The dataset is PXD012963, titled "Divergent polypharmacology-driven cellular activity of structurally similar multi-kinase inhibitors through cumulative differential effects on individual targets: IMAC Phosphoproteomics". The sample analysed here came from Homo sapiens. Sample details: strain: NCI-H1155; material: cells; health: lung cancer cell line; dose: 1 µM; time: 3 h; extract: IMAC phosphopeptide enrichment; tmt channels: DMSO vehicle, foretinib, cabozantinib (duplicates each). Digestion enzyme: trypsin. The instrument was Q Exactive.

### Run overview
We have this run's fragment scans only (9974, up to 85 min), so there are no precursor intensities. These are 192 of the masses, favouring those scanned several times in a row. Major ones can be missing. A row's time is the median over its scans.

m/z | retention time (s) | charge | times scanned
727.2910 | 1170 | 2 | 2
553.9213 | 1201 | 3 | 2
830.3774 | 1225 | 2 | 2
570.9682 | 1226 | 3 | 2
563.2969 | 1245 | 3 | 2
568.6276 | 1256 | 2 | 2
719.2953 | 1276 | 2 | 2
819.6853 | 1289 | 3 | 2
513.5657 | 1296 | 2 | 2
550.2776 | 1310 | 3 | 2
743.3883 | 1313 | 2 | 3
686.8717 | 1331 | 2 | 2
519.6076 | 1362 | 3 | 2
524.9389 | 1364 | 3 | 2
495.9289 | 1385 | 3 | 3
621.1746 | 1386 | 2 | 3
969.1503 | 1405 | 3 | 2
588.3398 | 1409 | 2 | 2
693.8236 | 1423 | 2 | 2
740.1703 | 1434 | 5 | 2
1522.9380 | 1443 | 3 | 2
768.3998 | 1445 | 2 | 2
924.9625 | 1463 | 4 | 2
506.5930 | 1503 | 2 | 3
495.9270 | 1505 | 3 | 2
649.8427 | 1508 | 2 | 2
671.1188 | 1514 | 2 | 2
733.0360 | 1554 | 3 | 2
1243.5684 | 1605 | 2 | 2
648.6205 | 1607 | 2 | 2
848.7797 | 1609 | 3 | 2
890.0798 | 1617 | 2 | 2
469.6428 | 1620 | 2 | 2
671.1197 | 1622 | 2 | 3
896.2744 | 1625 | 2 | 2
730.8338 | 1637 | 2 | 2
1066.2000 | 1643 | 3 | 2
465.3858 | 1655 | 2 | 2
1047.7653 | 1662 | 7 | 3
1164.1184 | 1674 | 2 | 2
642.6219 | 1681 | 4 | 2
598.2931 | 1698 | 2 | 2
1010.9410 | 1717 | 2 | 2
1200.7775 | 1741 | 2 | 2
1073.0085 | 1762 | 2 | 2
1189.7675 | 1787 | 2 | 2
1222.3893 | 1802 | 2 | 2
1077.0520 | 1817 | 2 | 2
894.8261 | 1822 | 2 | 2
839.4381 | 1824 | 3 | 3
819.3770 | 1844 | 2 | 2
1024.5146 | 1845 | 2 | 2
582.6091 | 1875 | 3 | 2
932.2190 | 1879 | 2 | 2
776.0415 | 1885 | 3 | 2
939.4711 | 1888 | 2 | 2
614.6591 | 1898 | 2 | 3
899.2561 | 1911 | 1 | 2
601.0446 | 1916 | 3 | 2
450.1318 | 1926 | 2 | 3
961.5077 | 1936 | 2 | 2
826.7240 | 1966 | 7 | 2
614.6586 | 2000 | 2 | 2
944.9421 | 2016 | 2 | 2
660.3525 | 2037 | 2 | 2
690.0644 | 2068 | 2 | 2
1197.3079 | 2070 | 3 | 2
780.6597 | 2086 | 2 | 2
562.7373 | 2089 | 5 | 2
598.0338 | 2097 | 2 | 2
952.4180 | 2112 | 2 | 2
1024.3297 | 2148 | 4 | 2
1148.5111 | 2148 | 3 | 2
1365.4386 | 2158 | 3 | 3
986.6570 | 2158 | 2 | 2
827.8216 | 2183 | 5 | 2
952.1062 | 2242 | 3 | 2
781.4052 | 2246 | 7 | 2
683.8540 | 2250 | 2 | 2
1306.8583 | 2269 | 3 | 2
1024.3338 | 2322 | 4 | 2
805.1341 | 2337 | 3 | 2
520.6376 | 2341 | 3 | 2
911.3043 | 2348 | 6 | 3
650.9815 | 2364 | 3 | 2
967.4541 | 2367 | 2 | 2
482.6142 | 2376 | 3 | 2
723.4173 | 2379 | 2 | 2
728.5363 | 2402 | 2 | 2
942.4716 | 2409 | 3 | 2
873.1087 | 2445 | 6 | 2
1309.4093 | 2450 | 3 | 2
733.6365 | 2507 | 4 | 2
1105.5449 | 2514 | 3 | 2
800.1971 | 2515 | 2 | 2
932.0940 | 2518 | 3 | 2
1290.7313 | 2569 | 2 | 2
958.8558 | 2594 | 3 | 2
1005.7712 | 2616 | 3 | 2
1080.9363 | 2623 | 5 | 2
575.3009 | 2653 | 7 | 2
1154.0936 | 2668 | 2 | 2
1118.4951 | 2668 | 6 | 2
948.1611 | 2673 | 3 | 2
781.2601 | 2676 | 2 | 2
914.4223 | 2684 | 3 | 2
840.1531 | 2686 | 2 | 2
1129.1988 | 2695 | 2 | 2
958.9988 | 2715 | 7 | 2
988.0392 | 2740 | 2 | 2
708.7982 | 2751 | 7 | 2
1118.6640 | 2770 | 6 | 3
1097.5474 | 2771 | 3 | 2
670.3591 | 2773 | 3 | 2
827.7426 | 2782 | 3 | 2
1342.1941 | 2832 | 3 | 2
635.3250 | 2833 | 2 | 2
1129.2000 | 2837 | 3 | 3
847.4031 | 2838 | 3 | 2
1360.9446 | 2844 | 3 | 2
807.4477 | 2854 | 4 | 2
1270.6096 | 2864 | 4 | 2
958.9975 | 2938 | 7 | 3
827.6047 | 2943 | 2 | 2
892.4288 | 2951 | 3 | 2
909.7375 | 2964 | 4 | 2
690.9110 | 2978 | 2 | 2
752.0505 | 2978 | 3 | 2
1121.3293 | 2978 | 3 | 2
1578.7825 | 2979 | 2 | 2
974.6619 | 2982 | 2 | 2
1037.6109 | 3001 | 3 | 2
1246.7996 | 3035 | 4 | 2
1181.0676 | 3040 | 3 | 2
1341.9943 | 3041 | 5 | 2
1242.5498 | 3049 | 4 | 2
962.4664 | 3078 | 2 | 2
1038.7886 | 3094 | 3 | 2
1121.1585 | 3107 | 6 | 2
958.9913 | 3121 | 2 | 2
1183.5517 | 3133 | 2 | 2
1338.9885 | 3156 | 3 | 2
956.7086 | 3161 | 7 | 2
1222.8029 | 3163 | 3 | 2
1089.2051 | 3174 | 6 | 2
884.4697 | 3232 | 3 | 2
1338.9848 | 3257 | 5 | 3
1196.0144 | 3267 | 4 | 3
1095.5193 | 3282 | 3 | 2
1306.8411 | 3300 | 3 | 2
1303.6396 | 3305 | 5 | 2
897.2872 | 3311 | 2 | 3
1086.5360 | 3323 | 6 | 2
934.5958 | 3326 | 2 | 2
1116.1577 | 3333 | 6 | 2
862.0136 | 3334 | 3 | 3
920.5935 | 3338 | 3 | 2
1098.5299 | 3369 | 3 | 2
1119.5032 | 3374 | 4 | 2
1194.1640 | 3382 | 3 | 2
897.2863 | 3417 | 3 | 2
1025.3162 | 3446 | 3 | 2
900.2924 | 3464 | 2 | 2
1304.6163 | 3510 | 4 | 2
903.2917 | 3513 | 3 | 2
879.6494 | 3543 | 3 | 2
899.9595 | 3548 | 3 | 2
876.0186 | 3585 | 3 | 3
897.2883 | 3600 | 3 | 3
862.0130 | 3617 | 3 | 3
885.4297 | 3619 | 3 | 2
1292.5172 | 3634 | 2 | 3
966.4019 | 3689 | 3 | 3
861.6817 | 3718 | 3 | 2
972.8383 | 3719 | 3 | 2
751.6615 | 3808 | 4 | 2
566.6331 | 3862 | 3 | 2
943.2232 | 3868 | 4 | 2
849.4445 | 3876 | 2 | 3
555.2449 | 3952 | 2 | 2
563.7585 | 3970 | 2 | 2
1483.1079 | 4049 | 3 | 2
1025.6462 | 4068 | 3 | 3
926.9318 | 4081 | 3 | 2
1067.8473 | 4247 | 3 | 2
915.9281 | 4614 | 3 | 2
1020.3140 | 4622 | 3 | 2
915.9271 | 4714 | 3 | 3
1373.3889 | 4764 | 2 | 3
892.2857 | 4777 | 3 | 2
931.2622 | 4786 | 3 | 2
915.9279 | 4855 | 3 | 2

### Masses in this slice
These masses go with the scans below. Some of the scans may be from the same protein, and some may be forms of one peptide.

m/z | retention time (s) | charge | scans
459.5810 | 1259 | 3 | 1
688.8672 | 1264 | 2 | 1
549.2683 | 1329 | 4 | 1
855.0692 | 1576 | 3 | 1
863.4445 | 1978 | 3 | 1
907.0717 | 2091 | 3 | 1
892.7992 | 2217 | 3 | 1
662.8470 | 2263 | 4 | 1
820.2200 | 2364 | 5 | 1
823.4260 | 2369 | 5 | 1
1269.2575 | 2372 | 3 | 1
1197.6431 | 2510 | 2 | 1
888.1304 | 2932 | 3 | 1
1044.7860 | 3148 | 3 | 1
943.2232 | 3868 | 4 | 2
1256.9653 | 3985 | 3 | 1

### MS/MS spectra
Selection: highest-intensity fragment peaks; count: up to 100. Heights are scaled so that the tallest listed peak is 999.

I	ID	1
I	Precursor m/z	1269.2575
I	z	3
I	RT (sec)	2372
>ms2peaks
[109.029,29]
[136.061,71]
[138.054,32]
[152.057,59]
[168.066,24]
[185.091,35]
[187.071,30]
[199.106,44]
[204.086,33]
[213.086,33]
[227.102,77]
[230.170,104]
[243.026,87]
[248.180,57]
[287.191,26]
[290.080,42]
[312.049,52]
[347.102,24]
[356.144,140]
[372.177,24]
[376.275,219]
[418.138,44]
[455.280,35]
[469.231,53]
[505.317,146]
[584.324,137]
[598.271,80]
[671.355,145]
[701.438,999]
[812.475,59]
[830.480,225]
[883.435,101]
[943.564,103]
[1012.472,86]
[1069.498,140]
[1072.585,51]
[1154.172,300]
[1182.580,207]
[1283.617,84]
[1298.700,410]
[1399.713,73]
Best match: [+229.1629]-GPAESPDEGITTTEGEGEC[+58.0055]EQTPEELEPVEK[+229.1629] isolated at M+2 (85%); another sequence or form (15%)
Protein: Microtubule-associated protein 1B (MAP1B, P46821)
Annotated peaks:
mz,ion
185.091,internal SP
187.071,internal EG
199.106,internal TP
213.086,internal PD
227.102,internal PE
230.170,intact tag
287.191,b1
356.144,internal PEE
372.177,internal EEL
376.275,y1
455.280,b3
469.231,internal PEEL
505.317,y2
584.324,b4
598.271,internal PEELE
671.355,b5
701.438,y4
812.475,y5-18
830.480,y5
883.435,b7
943.564,y6
1012.472,b8
1069.498,b9
1182.580,b10
1283.617,b11
1298.700,y9

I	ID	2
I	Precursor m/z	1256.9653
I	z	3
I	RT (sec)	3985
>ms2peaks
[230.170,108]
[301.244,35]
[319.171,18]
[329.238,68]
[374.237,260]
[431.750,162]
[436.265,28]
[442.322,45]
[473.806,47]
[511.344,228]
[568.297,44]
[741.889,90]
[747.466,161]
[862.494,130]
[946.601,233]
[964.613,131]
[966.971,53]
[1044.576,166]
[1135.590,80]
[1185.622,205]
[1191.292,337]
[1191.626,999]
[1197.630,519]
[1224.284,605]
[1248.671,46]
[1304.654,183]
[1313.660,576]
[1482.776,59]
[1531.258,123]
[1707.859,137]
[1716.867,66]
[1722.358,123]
Best match: [+229.1629]-VLS[+79.9663]PLRS[+79.9663]PPLIGSESAYESFLSADDK[+229.1629]ASGR isolated at M+1 (60%); [+229.1629]-VLS[+79.9663]PLRSPPLIGS[+79.9663]ESAYESFLSADDK[+229.1629]ASGR isolated at M+1 (15%); [+229.1629]-VLS[+79.9663]PLRSPPLIGSES[+79.9663]AYESFLSADDK[+229.1629]ASGR isolated at M+1 (5%); another sequence or form (20%)
Protein: Microtubule-associated protein 1B (MAP1B, P46821)
Annotated peaks for the first candidate:
mz,ion
230.170,intact tag
301.244,a1
319.171,y3
329.238,b1
374.237,y5^2
431.750,y6^2
442.322,b2
511.344,b3-98
568.297,y9^2
741.889,y12^2
747.466,y5
862.494,y6
966.971,y16^2
1044.576,b7-98
1135.590,y9
1248.671,y10
1304.654,y23-18^2
1313.660,y23^2
1482.776,y12

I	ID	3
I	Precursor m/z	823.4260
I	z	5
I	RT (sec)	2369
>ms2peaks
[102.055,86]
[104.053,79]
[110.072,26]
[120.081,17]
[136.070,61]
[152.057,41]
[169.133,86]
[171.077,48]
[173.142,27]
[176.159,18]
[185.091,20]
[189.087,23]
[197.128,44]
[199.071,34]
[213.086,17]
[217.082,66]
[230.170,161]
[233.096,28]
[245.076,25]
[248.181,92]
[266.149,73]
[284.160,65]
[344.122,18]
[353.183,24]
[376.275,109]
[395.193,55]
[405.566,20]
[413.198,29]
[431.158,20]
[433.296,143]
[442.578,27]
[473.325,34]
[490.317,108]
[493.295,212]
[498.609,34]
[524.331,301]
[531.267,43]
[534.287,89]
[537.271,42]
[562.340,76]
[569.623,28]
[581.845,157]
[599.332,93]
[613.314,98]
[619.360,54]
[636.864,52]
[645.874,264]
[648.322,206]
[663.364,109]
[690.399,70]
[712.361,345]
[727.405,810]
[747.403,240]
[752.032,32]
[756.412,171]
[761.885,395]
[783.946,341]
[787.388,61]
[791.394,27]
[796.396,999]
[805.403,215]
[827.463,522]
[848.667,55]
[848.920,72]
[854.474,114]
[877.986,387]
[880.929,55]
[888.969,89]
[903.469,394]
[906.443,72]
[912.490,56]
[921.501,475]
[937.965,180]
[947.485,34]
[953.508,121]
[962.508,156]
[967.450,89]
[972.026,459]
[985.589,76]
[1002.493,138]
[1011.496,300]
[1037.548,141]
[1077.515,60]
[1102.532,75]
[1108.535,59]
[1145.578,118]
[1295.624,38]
Best match: [+229.1629]-SGK[+229.1629]QGS[+79.9663]PDQVSPVSEM[+15.9949]TSTSLYQDK[+229.1629]QEGK[+229.1629] isolated at M+2 (90%); [+229.1629]-S[+79.9663]GK[+229.1629]QGSPDQVSPVSEM[+15.9949]TSTSLYQDK[+229.1629]QEGK[+229.1629] isolated at M+2 (5%)
Protein: Microtubule-associated protein 1B (MAP1B, P46821)
Annotated peaks for the first candidate:
mz,ion
102.055,imm. E
104.053,imm. M
169.133,internal PV-28
171.077,internal TS-18
185.091,internal SP
189.087,internal TS
197.128,internal PV
199.071,internal SE-18
213.086,internal PD
217.082,internal SE
230.170,intact tag
266.149,internal VSP-18
284.160,internal VSP
376.275,y1
433.296,y2
493.295,b6-98^2
524.331,y5^2
562.340,y3
581.845,y6^2
599.332,b8-98^2
636.864,y7-18^2
645.874,y7^2
648.322,b8^2
663.364,b9-98^2
690.399,y4
727.405,y8^2
756.412,b11-98^2
761.885,b10^2
783.946,y9^2
796.396,b11-18^2
805.403,b11^2
827.463,y10^2
854.474,b13-98^2
877.986,y11^2
903.469,b13^2
912.490,y12-18^2
921.501,y12^2
937.965,b14-18^2
962.508,b15-98^2
972.026,y13^2
985.589,b6-98
1002.493,b15-18^2
1011.496,b15^2

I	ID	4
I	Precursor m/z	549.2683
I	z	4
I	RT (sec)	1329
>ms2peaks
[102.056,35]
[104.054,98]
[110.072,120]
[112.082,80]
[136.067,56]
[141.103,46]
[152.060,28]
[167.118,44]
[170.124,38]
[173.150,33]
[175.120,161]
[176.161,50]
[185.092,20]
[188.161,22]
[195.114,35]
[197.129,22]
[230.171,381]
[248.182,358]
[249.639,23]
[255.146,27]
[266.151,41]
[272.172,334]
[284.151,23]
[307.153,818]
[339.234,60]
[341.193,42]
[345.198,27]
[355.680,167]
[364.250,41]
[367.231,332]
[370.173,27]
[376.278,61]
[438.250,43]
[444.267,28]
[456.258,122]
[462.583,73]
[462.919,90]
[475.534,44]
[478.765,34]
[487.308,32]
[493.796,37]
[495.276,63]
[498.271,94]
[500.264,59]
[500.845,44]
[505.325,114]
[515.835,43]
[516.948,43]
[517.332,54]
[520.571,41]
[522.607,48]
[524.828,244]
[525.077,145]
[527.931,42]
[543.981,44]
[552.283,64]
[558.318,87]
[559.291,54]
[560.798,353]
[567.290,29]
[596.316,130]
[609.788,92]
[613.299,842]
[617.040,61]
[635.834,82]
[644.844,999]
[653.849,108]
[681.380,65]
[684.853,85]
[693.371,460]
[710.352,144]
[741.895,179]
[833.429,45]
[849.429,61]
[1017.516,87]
Best match: [+229.1629]-HMDPPPAPVQDRS[+79.9663]PSPR isolated at M+1 (90%); [+229.1629]-HMDPPPAPVQDRSPS[+79.9663]PR isolated at M+1 (5%)
Protein: Microtubule-associated protein 1B (MAP1B, P46821)
Annotated peaks for the first candidate:
mz,ion
104.054,imm. M
110.072,imm. H
167.118,internal PP-28
175.120,y1
185.092,internal PS
195.114,internal PP
197.129,internal PV
230.171,intact tag
249.639,b2^2
255.146,y2-17
266.151,internal PPA
272.172,y2
307.153,b3^2
339.234,a1
341.193,y3-18
355.680,b4^2
367.231,b1
438.250,y4-18
456.258,y4
498.271,b2
560.798,y10-98^2
596.316,y11-98^2
609.788,y10^2
613.299,b3
644.844,y12-98^2
681.380,y6-98
693.371,y13-98^2
710.352,b4
741.895,y14-98^2

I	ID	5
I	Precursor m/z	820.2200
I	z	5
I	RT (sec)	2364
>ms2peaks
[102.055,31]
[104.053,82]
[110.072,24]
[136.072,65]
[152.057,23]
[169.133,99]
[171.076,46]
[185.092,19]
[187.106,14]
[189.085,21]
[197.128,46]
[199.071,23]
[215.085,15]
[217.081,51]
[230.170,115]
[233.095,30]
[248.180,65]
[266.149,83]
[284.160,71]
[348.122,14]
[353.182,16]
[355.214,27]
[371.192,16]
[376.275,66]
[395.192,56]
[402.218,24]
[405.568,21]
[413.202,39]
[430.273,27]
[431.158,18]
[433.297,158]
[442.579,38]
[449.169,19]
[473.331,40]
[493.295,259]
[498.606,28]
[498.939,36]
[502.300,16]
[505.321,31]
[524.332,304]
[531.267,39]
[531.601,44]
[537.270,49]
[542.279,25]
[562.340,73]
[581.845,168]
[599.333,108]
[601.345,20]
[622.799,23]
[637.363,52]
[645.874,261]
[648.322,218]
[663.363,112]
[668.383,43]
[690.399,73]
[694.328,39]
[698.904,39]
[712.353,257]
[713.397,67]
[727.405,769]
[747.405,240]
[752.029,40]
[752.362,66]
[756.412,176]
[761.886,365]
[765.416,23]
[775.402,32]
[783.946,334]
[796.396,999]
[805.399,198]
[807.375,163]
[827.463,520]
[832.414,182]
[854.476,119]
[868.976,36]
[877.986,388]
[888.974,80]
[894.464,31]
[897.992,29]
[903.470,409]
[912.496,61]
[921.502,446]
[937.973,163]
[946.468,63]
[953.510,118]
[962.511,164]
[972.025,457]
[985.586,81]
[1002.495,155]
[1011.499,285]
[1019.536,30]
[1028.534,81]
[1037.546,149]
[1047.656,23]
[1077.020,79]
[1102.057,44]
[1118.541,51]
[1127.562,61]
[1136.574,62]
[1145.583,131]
Best match: [+229.1629]-SGK[+229.1629]QGS[+79.9663]PDQVSPVSEMTSTSLYQDK[+229.1629]QEGK[+229.1629] isolated at M+2 (95%)
Protein: Microtubule-associated protein 1B (MAP1B, P46821)
Annotated peaks:
mz,ion
102.055,imm. E
104.053,imm. M
169.133,internal PV-28
171.076,internal TS-18
185.092,internal SP
187.106,internal VS
189.085,internal TS
197.128,internal PV
199.071,internal SE-18
215.085,internal MT-18
217.081,internal SE
230.170,intact tag
233.095,internal MT
266.149,internal VSP-18
284.160,internal VSP
348.122,internal SEM
371.192,internal SPVS
376.275,y1
413.202,internal PVSE
430.273,b4^2
433.297,y2
449.169,internal SEMT
493.295,b6-98^2
524.332,y5^2
542.279,b6^2
562.340,y3
581.845,y6^2
599.333,b8-98^2
637.363,y7-17^2
645.874,y7^2
648.322,b8^2
663.363,b9-98^2
690.399,y4
712.353,b9^2
727.405,y8^2
756.412,b11-98^2
761.886,b10^2
783.946,y9^2
796.396,b11-18^2
805.399,b11^2
827.463,y10^2
854.476,b13-98^2
868.976,y11-18^2
877.986,y11^2
894.464,b13-18^2
897.992,b14-98^2
903.470,b13^2
912.496,y12-18^2
921.502,y12^2
937.973,b14-18^2
962.511,b15-98^2
972.025,y13^2
985.586,b6-98
1002.495,b15-18^2
1011.499,b15^2
1028.534,y14-18^2
1037.546,y14^2
1047.656,y5
1077.020,b16^2
1118.541,b17-18^2
1136.574,y16-18^2
1145.583,y16^2

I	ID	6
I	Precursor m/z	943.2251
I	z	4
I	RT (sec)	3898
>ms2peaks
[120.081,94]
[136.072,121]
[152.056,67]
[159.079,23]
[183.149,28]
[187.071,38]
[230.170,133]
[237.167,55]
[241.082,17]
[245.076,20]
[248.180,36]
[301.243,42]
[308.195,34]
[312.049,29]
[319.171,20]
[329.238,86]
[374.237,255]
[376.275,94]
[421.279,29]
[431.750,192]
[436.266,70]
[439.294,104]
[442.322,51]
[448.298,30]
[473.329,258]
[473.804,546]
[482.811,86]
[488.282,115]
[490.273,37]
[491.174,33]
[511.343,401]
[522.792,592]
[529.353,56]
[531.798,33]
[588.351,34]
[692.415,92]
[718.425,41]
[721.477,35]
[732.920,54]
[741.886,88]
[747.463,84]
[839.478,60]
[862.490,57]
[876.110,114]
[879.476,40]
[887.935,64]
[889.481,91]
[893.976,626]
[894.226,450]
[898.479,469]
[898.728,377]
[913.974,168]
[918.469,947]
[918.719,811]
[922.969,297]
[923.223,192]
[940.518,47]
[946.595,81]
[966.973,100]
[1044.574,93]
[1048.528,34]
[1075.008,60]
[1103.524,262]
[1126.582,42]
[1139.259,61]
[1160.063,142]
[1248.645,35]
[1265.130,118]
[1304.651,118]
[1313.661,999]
Best match: [+229.1629]-VLS[+79.9663]PLRS[+79.9663]PPLIGSESAYESFLSADDK[+229.1629]ASGR isolated at M+2 (99%)
Protein: Microtubule-associated protein 1B (MAP1B, P46821)
Annotated peaks:
mz,ion
120.081,imm. F
187.071,internal AD
230.170,intact tag
301.243,a1
308.195,internal PPL
319.171,y3
329.238,b1
374.237,y5^2
421.279,internal PPLI
431.750,y6^2
439.294,b6-98^2
442.322,b2
488.282,b6^2
511.343,b3-98
522.792,b7-98^2
721.477,b5-98
732.920,b11-98^2
741.886,y12^2
747.463,y5
862.490,y6
876.110,y23^3
887.935,y14^2
918.469,b14^2
966.973,y16^2
1044.574,b7-98
1075.008,y18^2
1103.524,y19^2
1160.063,y20^2
1265.130,y22^2
1304.651,y23-18^2
1313.661,y23^2

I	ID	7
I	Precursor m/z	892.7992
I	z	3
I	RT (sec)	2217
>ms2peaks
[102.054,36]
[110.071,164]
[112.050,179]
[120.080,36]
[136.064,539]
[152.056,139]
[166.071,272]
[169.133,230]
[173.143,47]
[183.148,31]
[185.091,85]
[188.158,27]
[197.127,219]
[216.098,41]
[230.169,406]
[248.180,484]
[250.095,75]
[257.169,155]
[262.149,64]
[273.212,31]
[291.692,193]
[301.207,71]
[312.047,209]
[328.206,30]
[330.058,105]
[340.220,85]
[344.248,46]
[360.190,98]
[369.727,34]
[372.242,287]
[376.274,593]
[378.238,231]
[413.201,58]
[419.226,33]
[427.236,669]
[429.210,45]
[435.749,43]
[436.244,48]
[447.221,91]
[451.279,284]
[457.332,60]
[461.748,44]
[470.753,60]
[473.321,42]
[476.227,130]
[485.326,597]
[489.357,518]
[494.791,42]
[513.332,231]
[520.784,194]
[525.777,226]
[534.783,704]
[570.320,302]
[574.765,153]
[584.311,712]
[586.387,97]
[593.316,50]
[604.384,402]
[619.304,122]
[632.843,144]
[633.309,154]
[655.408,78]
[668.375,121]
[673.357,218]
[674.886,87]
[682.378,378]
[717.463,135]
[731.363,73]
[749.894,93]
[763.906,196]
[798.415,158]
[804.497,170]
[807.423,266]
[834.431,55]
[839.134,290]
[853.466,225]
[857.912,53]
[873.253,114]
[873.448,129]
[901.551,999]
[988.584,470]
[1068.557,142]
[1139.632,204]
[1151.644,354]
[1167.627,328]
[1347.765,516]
Best match: [+229.1629]-RSLS[+79.9663]M[+15.9949]DSQVPVYSPSIDLK[+229.1629] (65%); [+229.1629]-RSLSM[+15.9949]DS[+79.9663]QVPVYSPSIDLK[+229.1629] (30%)
Protein: Zinc finger and BTB domain-containing protein 21 (ZBTB21, Q9ULJ3)
Annotated peaks for the first candidate:
mz,ion
230.169,intact tag
328.206,b4-98^2
360.190,internal PVY
376.274,y1
413.201,internal PSID
447.221,internal PVYS
451.279,y6^2
489.357,y2
494.791,y7^2
586.387,b3
604.384,y3
655.408,b4-98
717.463,y4
804.497,y5
901.551,y6
988.584,y7
1151.644,y8
1347.765,y10

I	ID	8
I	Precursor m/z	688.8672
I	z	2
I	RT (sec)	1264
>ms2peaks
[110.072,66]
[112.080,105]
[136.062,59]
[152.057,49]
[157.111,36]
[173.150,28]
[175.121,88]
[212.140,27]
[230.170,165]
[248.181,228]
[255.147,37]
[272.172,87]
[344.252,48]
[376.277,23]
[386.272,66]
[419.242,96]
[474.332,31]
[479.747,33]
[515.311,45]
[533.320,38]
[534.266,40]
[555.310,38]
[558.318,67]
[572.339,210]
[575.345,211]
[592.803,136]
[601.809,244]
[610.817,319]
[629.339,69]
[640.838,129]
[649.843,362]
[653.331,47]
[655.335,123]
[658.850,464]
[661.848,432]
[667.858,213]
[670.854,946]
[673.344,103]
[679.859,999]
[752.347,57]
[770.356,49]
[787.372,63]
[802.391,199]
Best match: [+229.1629]-RADDDRFPR (99%)
Protein: Eukaryotic translation initiation factor 3 subunit A (EIF3A, Q14152)
Annotated peaks:
mz,ion
157.111,y1-18
175.121,y1
230.170,intact tag
255.147,y2-17
272.172,y2
386.272,b1
419.242,y3
479.747,b6^2
555.310,b3-17
558.318,y4-17
572.339,b3
575.345,y4
592.803,b8-18^2
601.809,b8^2
673.344,y5-17
679.859,precursor-18^2
787.372,y6-18
802.391,b5

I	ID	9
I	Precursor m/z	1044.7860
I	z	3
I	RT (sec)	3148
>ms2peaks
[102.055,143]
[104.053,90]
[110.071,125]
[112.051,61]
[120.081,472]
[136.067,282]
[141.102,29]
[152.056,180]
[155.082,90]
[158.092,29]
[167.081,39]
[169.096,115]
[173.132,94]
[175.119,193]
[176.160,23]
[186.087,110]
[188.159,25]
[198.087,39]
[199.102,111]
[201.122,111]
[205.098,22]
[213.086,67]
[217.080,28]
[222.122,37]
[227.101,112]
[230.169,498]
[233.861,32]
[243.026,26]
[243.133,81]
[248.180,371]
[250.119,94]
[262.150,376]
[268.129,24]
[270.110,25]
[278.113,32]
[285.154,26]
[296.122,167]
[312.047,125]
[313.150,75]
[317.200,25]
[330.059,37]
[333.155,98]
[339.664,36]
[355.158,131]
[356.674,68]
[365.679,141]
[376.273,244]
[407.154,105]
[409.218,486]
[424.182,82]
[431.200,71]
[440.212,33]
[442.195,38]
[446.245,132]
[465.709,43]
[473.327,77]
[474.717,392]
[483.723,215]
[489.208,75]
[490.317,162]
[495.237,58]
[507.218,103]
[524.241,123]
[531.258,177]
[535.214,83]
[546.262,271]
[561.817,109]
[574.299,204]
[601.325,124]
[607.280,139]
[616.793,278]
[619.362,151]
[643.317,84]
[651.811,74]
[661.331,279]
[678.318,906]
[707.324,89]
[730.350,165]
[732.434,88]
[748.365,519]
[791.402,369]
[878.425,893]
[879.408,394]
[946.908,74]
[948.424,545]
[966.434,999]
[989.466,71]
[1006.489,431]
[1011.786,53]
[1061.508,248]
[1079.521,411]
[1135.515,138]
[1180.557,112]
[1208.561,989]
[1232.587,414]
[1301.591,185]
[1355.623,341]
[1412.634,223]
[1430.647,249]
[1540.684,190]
Best match: [+229.1629]-SEQSSMSIEFGQESPEQS[+79.9663]LAM[+15.9949]DFSR (70%); [+229.1629]-SEQSSMSIEFGQES[+79.9663]PEQSLAM[+15.9949]DFSR (30%)
Protein: Microtubule-associated protein 1B (MAP1B, P46821)
Annotated peaks for the first candidate:
mz,ion
102.055,imm. E
104.053,imm. M
120.081,imm. F
158.092,y1-17
175.119,y1
230.169,intact tag
262.150,y2
317.200,b1
333.155,internal FGQ
355.158,internal PEQ
409.218,y3
446.245,b2
507.218,y4-17
524.241,y4
574.299,b3
607.280,y5-64
643.317,b4-18
661.331,b4
678.318,y6-64
730.350,b5-18
748.365,b5
791.402,y7-64
879.408,b6
948.424,b7-18
966.434,b7
1061.508,b8-18
1079.521,b8
1208.561,b9
1355.623,b10
1412.634,b11

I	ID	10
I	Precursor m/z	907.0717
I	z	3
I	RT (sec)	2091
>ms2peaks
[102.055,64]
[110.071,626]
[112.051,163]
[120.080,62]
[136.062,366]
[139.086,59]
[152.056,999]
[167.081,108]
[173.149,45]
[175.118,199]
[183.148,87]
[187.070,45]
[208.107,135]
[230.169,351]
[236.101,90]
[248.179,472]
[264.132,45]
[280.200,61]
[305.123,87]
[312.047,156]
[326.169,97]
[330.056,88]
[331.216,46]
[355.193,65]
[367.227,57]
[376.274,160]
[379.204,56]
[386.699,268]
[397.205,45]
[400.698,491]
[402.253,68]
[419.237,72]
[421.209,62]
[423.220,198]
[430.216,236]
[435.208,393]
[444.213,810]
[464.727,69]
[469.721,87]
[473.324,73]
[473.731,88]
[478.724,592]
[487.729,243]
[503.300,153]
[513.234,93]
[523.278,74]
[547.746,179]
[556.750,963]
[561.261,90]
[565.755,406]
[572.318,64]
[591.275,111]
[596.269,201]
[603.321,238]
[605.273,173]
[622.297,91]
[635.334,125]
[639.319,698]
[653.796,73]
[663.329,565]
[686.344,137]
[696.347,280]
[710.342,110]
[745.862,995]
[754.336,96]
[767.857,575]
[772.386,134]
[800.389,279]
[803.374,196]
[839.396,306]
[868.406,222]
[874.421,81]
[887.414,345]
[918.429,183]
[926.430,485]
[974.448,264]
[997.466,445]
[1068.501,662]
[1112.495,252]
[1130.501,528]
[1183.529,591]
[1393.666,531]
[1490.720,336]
Best match: [+229.1629]-TATC[+58.0055]HS[+79.9663]SSSPPIDAASAEPYGFR (45%); [+229.1629]-TATC[+58.0055]HSSSS[+79.9663]PPIDAASAEPYGFR (25%); [+229.1629]-TATC[+58.0055]HSS[+79.9663]SSPPIDAASAEPYGFR (10%); [+229.1629]-TATC[+58.0055]HSSS[+79.9663]SPPIDAASAEPYGFR (5%); another sequence or form (15%)
Protein: Microtubule-associated protein 1B (MAP1B, P46821)
Annotated peaks for the first candidate:
mz,ion
102.055,imm. E
110.071,imm. H
120.080,imm. F
175.118,y1
230.169,intact tag
326.169,internal PID
331.216,b1
379.204,y3
397.205,internal PIDA
402.253,b2
423.220,internal PPID
503.300,b3
622.297,y5-17
639.319,y5
745.862,y14^2
839.396,y7
926.430,y8
997.466,y9
1068.501,y10
1183.529,y11
1393.666,y13
1490.720,y14

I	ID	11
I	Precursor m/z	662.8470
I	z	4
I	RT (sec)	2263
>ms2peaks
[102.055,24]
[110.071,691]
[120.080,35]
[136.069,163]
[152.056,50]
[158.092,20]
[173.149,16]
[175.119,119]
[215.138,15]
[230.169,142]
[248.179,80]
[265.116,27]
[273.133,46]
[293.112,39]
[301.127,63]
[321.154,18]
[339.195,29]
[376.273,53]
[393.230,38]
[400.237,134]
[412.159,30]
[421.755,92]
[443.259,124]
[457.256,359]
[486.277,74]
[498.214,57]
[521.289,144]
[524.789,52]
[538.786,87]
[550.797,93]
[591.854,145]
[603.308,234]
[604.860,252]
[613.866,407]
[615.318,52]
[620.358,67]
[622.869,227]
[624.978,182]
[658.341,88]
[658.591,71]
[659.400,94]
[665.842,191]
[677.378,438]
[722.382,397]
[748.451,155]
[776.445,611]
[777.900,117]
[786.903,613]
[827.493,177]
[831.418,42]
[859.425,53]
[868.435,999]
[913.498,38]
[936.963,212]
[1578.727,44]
Best match: [+229.1629]-YQVGVHYELTEEEK[+229.1629]FYR (99%)
Protein: Cytoplasmic dynein 1 heavy chain 1 (DYNC1H1, Q14204)
Annotated peaks:
mz,ion
102.055,imm. E
110.071,imm. H
120.080,imm. F
158.092,y1-17
175.119,y1
215.138,internal LT
230.169,intact tag
265.116,internal YE-28
273.133,internal HY-28
293.112,internal YE
301.127,internal HY
321.154,y2-17
393.230,b1
421.755,y4^2
457.256,b6^2
486.277,y5^2
521.289,b2
538.786,b7^2
550.797,y6^2
603.308,b8^2
615.318,y7^2
620.358,b3
624.978,y12^3
658.341,precursor-18^4
658.591,precursor-17^4
665.842,y8^2
677.378,b4
722.382,y9^2
748.451,a5
776.445,b5
777.900,y10-18^2
786.903,y10^2
859.425,y11-18^2
868.435,y11^2
913.498,b6
936.963,y12^2

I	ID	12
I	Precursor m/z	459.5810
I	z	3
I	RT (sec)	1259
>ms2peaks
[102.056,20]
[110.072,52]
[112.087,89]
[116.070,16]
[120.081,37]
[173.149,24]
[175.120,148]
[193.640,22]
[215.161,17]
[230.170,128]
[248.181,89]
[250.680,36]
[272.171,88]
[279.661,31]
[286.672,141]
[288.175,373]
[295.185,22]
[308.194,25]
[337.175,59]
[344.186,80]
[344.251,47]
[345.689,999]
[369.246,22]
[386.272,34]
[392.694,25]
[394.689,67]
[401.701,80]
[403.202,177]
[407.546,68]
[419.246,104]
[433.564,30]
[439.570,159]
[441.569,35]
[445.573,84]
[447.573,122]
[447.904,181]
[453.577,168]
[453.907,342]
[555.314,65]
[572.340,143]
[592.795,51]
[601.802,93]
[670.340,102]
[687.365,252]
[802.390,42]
Same neutral mass as scan 8, at another charge and at about the same time. Recurring here: scan 8's b1, b3, b5, y1, y2 and y3.
Best match: [+229.1629]-RADDDRFPR (99%)
Protein: Eukaryotic translation initiation factor 3 subunit A (EIF3A, Q14152)
Annotated peaks:
mz,ion
112.087,imm. R-17
120.081,imm. F
175.120,y1
193.640,b1^2
230.170,intact tag
272.171,y2
279.661,y4-17^2
286.672,b3^2
288.175,y4^2
337.175,y5-17^2
344.186,b4^2
345.689,y5^2
386.272,b1
392.694,b5-18^2
394.689,y6-17^2
401.701,b5^2
403.202,y6^2
419.246,y3
453.577,precursor-18^3
453.907,precursor-17^3
555.314,b3-17
572.340,b3
670.340,b4-17
687.365,b4
802.390,b5

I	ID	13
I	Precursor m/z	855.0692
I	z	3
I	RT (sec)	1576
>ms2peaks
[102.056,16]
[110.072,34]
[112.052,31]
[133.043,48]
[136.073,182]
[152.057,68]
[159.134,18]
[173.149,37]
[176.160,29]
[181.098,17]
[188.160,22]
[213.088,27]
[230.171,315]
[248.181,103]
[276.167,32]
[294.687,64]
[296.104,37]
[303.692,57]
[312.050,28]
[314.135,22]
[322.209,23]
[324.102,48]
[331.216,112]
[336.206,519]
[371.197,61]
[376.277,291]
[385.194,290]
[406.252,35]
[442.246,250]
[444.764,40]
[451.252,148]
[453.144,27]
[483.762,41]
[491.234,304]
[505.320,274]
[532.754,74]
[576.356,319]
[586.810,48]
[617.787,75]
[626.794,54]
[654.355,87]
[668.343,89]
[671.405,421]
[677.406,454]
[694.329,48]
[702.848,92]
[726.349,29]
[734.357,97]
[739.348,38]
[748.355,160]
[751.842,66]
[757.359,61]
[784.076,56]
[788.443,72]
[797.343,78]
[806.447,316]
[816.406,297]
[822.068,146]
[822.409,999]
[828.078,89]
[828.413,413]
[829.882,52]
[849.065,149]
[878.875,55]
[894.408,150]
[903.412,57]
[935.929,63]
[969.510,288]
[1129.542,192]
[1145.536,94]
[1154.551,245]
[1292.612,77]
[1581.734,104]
Best match: [+229.1629]-TTRT[+79.9663]PDTSTYC[+58.0055]YETAEK[+229.1629] (90%)
Protein: Microtubule-associated protein 1B (MAP1B, P46821)
Annotated peaks:
mz,ion
102.056,imm. E
213.088,internal PD
230.171,intact tag
294.687,b3^2
314.135,internal PDT
331.216,b1
336.206,b4-98^2
376.277,y1
385.194,b4^2
442.246,b6-98^2
491.234,b6^2
505.320,y2
532.754,b7-18^2
576.356,y3
586.810,b9-98^2
626.794,b9-18^2
668.343,b10-98^2
671.405,b4-98
677.406,y4
788.443,y5-18
806.447,y5
822.409,precursor-98^3
849.065,precursor-18^3
969.510,y6

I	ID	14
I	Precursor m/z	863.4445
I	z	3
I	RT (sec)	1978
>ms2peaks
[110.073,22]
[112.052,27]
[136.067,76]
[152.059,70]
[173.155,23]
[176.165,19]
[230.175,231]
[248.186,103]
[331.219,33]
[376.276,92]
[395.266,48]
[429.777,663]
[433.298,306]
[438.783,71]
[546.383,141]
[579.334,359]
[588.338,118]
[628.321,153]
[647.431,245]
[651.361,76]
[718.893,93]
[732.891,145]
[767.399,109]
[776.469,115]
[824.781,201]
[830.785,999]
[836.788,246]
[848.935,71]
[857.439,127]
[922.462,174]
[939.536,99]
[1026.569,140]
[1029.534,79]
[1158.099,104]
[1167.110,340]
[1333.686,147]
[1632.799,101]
Best match: [+229.1629]-TTK[+229.1629]S[+79.9663]PSDSGYSYETIGK[+229.1629] (98%)
Protein: Microtubule-associated protein 1B (MAP1B, P46821)
Annotated peaks:
mz,ion
331.219,b1
376.276,y1
395.266,b3^2
429.777,b4-98^2
433.298,y2
546.383,y3
579.334,b7-98^2
628.321,b7^2
647.431,y4
651.361,b9-98^2
732.891,b10-98^2
776.469,y5
830.785,precursor-98^3
857.439,precursor-18^3
922.462,b13-98^2
939.536,y6
1026.569,y7
1029.534,b15-98^2
1333.686,y10
1632.799,y13

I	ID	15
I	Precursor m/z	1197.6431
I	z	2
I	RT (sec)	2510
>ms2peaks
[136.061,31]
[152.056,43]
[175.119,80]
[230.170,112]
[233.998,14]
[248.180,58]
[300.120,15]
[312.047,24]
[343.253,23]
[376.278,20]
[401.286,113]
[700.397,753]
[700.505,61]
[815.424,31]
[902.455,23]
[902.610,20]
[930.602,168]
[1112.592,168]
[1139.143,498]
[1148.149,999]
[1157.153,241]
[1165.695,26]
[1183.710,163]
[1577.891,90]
Best match: [+229.1629]-IK[+229.1629]TEPSS[+79.9663]PLSDPSDIIR isolated at M+1 (90%); [+229.1629]-IK[+229.1629]TEPS[+79.9663]SPLSDPSDIIR isolated at M+1 (5%)
Protein: Zinc finger and BTB domain-containing protein 21 (ZBTB21, Q9ULJ3)
Annotated peaks for the first candidate:
mz,ion
175.119,y1
230.170,intact tag
300.120,internal SDP
343.253,b1
401.286,y3
700.397,y6
700.505,b2
815.424,y7
902.455,y8
902.610,a4
930.602,b4
1112.592,y10
1148.149,precursor-98^2
1183.710,b7-98

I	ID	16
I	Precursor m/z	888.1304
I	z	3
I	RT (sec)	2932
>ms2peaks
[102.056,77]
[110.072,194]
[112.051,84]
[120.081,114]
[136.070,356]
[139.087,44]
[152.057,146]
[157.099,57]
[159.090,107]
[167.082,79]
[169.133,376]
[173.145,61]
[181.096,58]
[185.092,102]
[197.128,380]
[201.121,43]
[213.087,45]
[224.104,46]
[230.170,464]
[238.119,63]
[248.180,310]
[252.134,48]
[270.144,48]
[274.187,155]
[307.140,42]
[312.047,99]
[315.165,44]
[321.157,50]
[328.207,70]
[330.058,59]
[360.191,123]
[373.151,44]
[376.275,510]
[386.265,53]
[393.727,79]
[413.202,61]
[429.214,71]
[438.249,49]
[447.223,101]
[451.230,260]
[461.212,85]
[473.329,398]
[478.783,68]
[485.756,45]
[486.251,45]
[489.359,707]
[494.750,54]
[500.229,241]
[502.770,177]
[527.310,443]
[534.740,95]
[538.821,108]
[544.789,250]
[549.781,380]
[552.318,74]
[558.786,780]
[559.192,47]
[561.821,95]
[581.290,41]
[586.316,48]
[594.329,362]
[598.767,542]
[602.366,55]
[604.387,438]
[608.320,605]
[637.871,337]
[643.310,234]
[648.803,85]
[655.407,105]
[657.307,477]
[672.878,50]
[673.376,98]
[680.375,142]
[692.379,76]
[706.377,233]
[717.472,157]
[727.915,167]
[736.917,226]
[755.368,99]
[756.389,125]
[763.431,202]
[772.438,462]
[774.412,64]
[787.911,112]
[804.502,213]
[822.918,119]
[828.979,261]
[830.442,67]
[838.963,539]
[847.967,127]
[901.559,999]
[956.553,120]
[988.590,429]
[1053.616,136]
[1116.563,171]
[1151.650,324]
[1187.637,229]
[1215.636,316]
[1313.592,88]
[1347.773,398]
Best match: [+229.1629]-RSLS[+79.9663]MDSQVPVYSPSIDLK[+229.1629] isolated at M+2 (70%); [+229.1629]-RS[+79.9663]LSMDSQVPVYSPSIDLK[+229.1629] isolated at M+2 (25%)
Protein: Zinc finger and BTB domain-containing protein 21 (ZBTB21, Q9ULJ3)
Annotated peaks for the first candidate:
mz,ion
157.099,internal SP-28
167.082,internal SP-18
169.133,internal VP-28
185.092,internal SP
197.128,internal VP
201.121,internal SL
230.170,intact tag
315.165,internal SQV
328.207,b4-98^2
360.191,internal PVY
376.275,y1
386.265,b1
393.727,b5-98^2
413.202,internal PSID
447.223,internal PVYS
489.359,y2
500.229,b6^2
534.740,b7-18^2
558.786,b8-98^2
598.767,b8-18^2
604.387,y3
608.320,b9-98^2
648.803,b9-17^2
655.407,b4-98
657.307,b9^2
706.377,b11-98^2
717.472,y4
755.368,b11^2
787.911,b12-98^2
804.502,y5
901.559,y6
988.590,y7
1116.563,b8-98
1151.650,y8
1215.636,b9-98
1347.773,y10

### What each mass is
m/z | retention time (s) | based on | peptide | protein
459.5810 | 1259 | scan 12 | [+229.1629]-RADDDRFPR | EIF3A
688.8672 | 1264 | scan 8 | [+229.1629]-RADDDRFPR | EIF3A
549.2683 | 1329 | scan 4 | [+229.1629]-HMDPPPAPVQDRS[+79.9663]PSPR isolated at M+1 (site uncertain) | MAP1B
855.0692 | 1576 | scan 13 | [+229.1629]-TTRT[+79.9663]PDTSTYC[+58.0055]YETAEK[+229.1629] | MAP1B
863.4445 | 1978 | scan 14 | [+229.1629]-TTK[+229.1629]S[+79.9663]PSDSGYSYETIGK[+229.1629] | MAP1B
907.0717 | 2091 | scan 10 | [+229.1629]-TATC[+58.0055]HS[+79.9663]SSSPPIDAASAEPYGFR (site uncertain) | MAP1B
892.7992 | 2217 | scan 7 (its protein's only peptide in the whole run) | [+229.1629]-RSLS[+79.9663]M[+15.9949]DSQVPVYSPSIDLK[+229.1629] (site uncertain) | ZBTB21 (rests on one peptide)
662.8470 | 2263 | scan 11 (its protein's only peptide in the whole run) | [+229.1629]-YQVGVHYELTEEEK[+229.1629]FYR | DYNC1H1 (rests on one peptide)
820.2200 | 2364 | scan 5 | [+229.1629]-SGK[+229.1629]QGS[+79.9663]PDQVSPVSEMTSTSLYQDK[+229.1629]QEGK[+229.1629] isolated at M+2 | MAP1B
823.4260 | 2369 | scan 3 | [+229.1629]-SGK[+229.1629]QGS[+79.9663]PDQVSPVSEM[+15.9949]TSTSLYQDK[+229.1629]QEGK[+229.1629] isolated at M+2 (site uncertain) | MAP1B
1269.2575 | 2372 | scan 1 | [+229.1629]-GPAESPDEGITTTEGEGEC[+58.0055]EQTPEELEPVEK[+229.1629] isolated at M+2 | MAP1B
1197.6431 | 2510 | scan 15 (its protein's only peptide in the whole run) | [+229.1629]-IK[+229.1629]TEPSS[+79.9663]PLSDPSDIIR isolated at M+1 (site uncertain) | ZBTB21 (rests on one peptide)
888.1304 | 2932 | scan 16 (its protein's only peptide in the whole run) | [+229.1629]-RSLS[+79.9663]MDSQVPVYSPSIDLK[+229.1629] isolated at M+2 (site uncertain) | ZBTB21 (rests on one peptide)
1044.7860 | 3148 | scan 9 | [+229.1629]-SEQSSMSIEFGQESPEQS[+79.9663]LAM[+15.9949]DFSR (site uncertain) | MAP1B
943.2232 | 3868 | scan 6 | [+229.1629]-VLS[+79.9663]PLRS[+79.9663]PPLIGSESAYESFLSADDK[+229.1629]ASGR isolated at M+2 | MAP1B
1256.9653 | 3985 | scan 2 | [+229.1629]-VLS[+79.9663]PLRS[+79.9663]PPLIGSESAYESFLSADDK[+229.1629]ASGR isolated at M+1 (site uncertain) | MAP1B

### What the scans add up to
- Scans 1, 2, 3, 4, 5, 6, 9, 10, 13 and 14: 8 peptides of Microtubule-associated protein 1B (MAP1B, P46821). These scans cover residues 887-917, 1394-1423, 1433-1461, 1640-1664, 1811-1833, 1912-1928, 2031-2047 and 2197-2213 of its 2468 residues.
- Scans 7, 15 and 16: 2 peptides of Zinc finger and BTB domain-containing protein 21 (ZBTB21, Q9ULJ3). These scans cover residues 342-360 and 429-445 of its 1066 residues.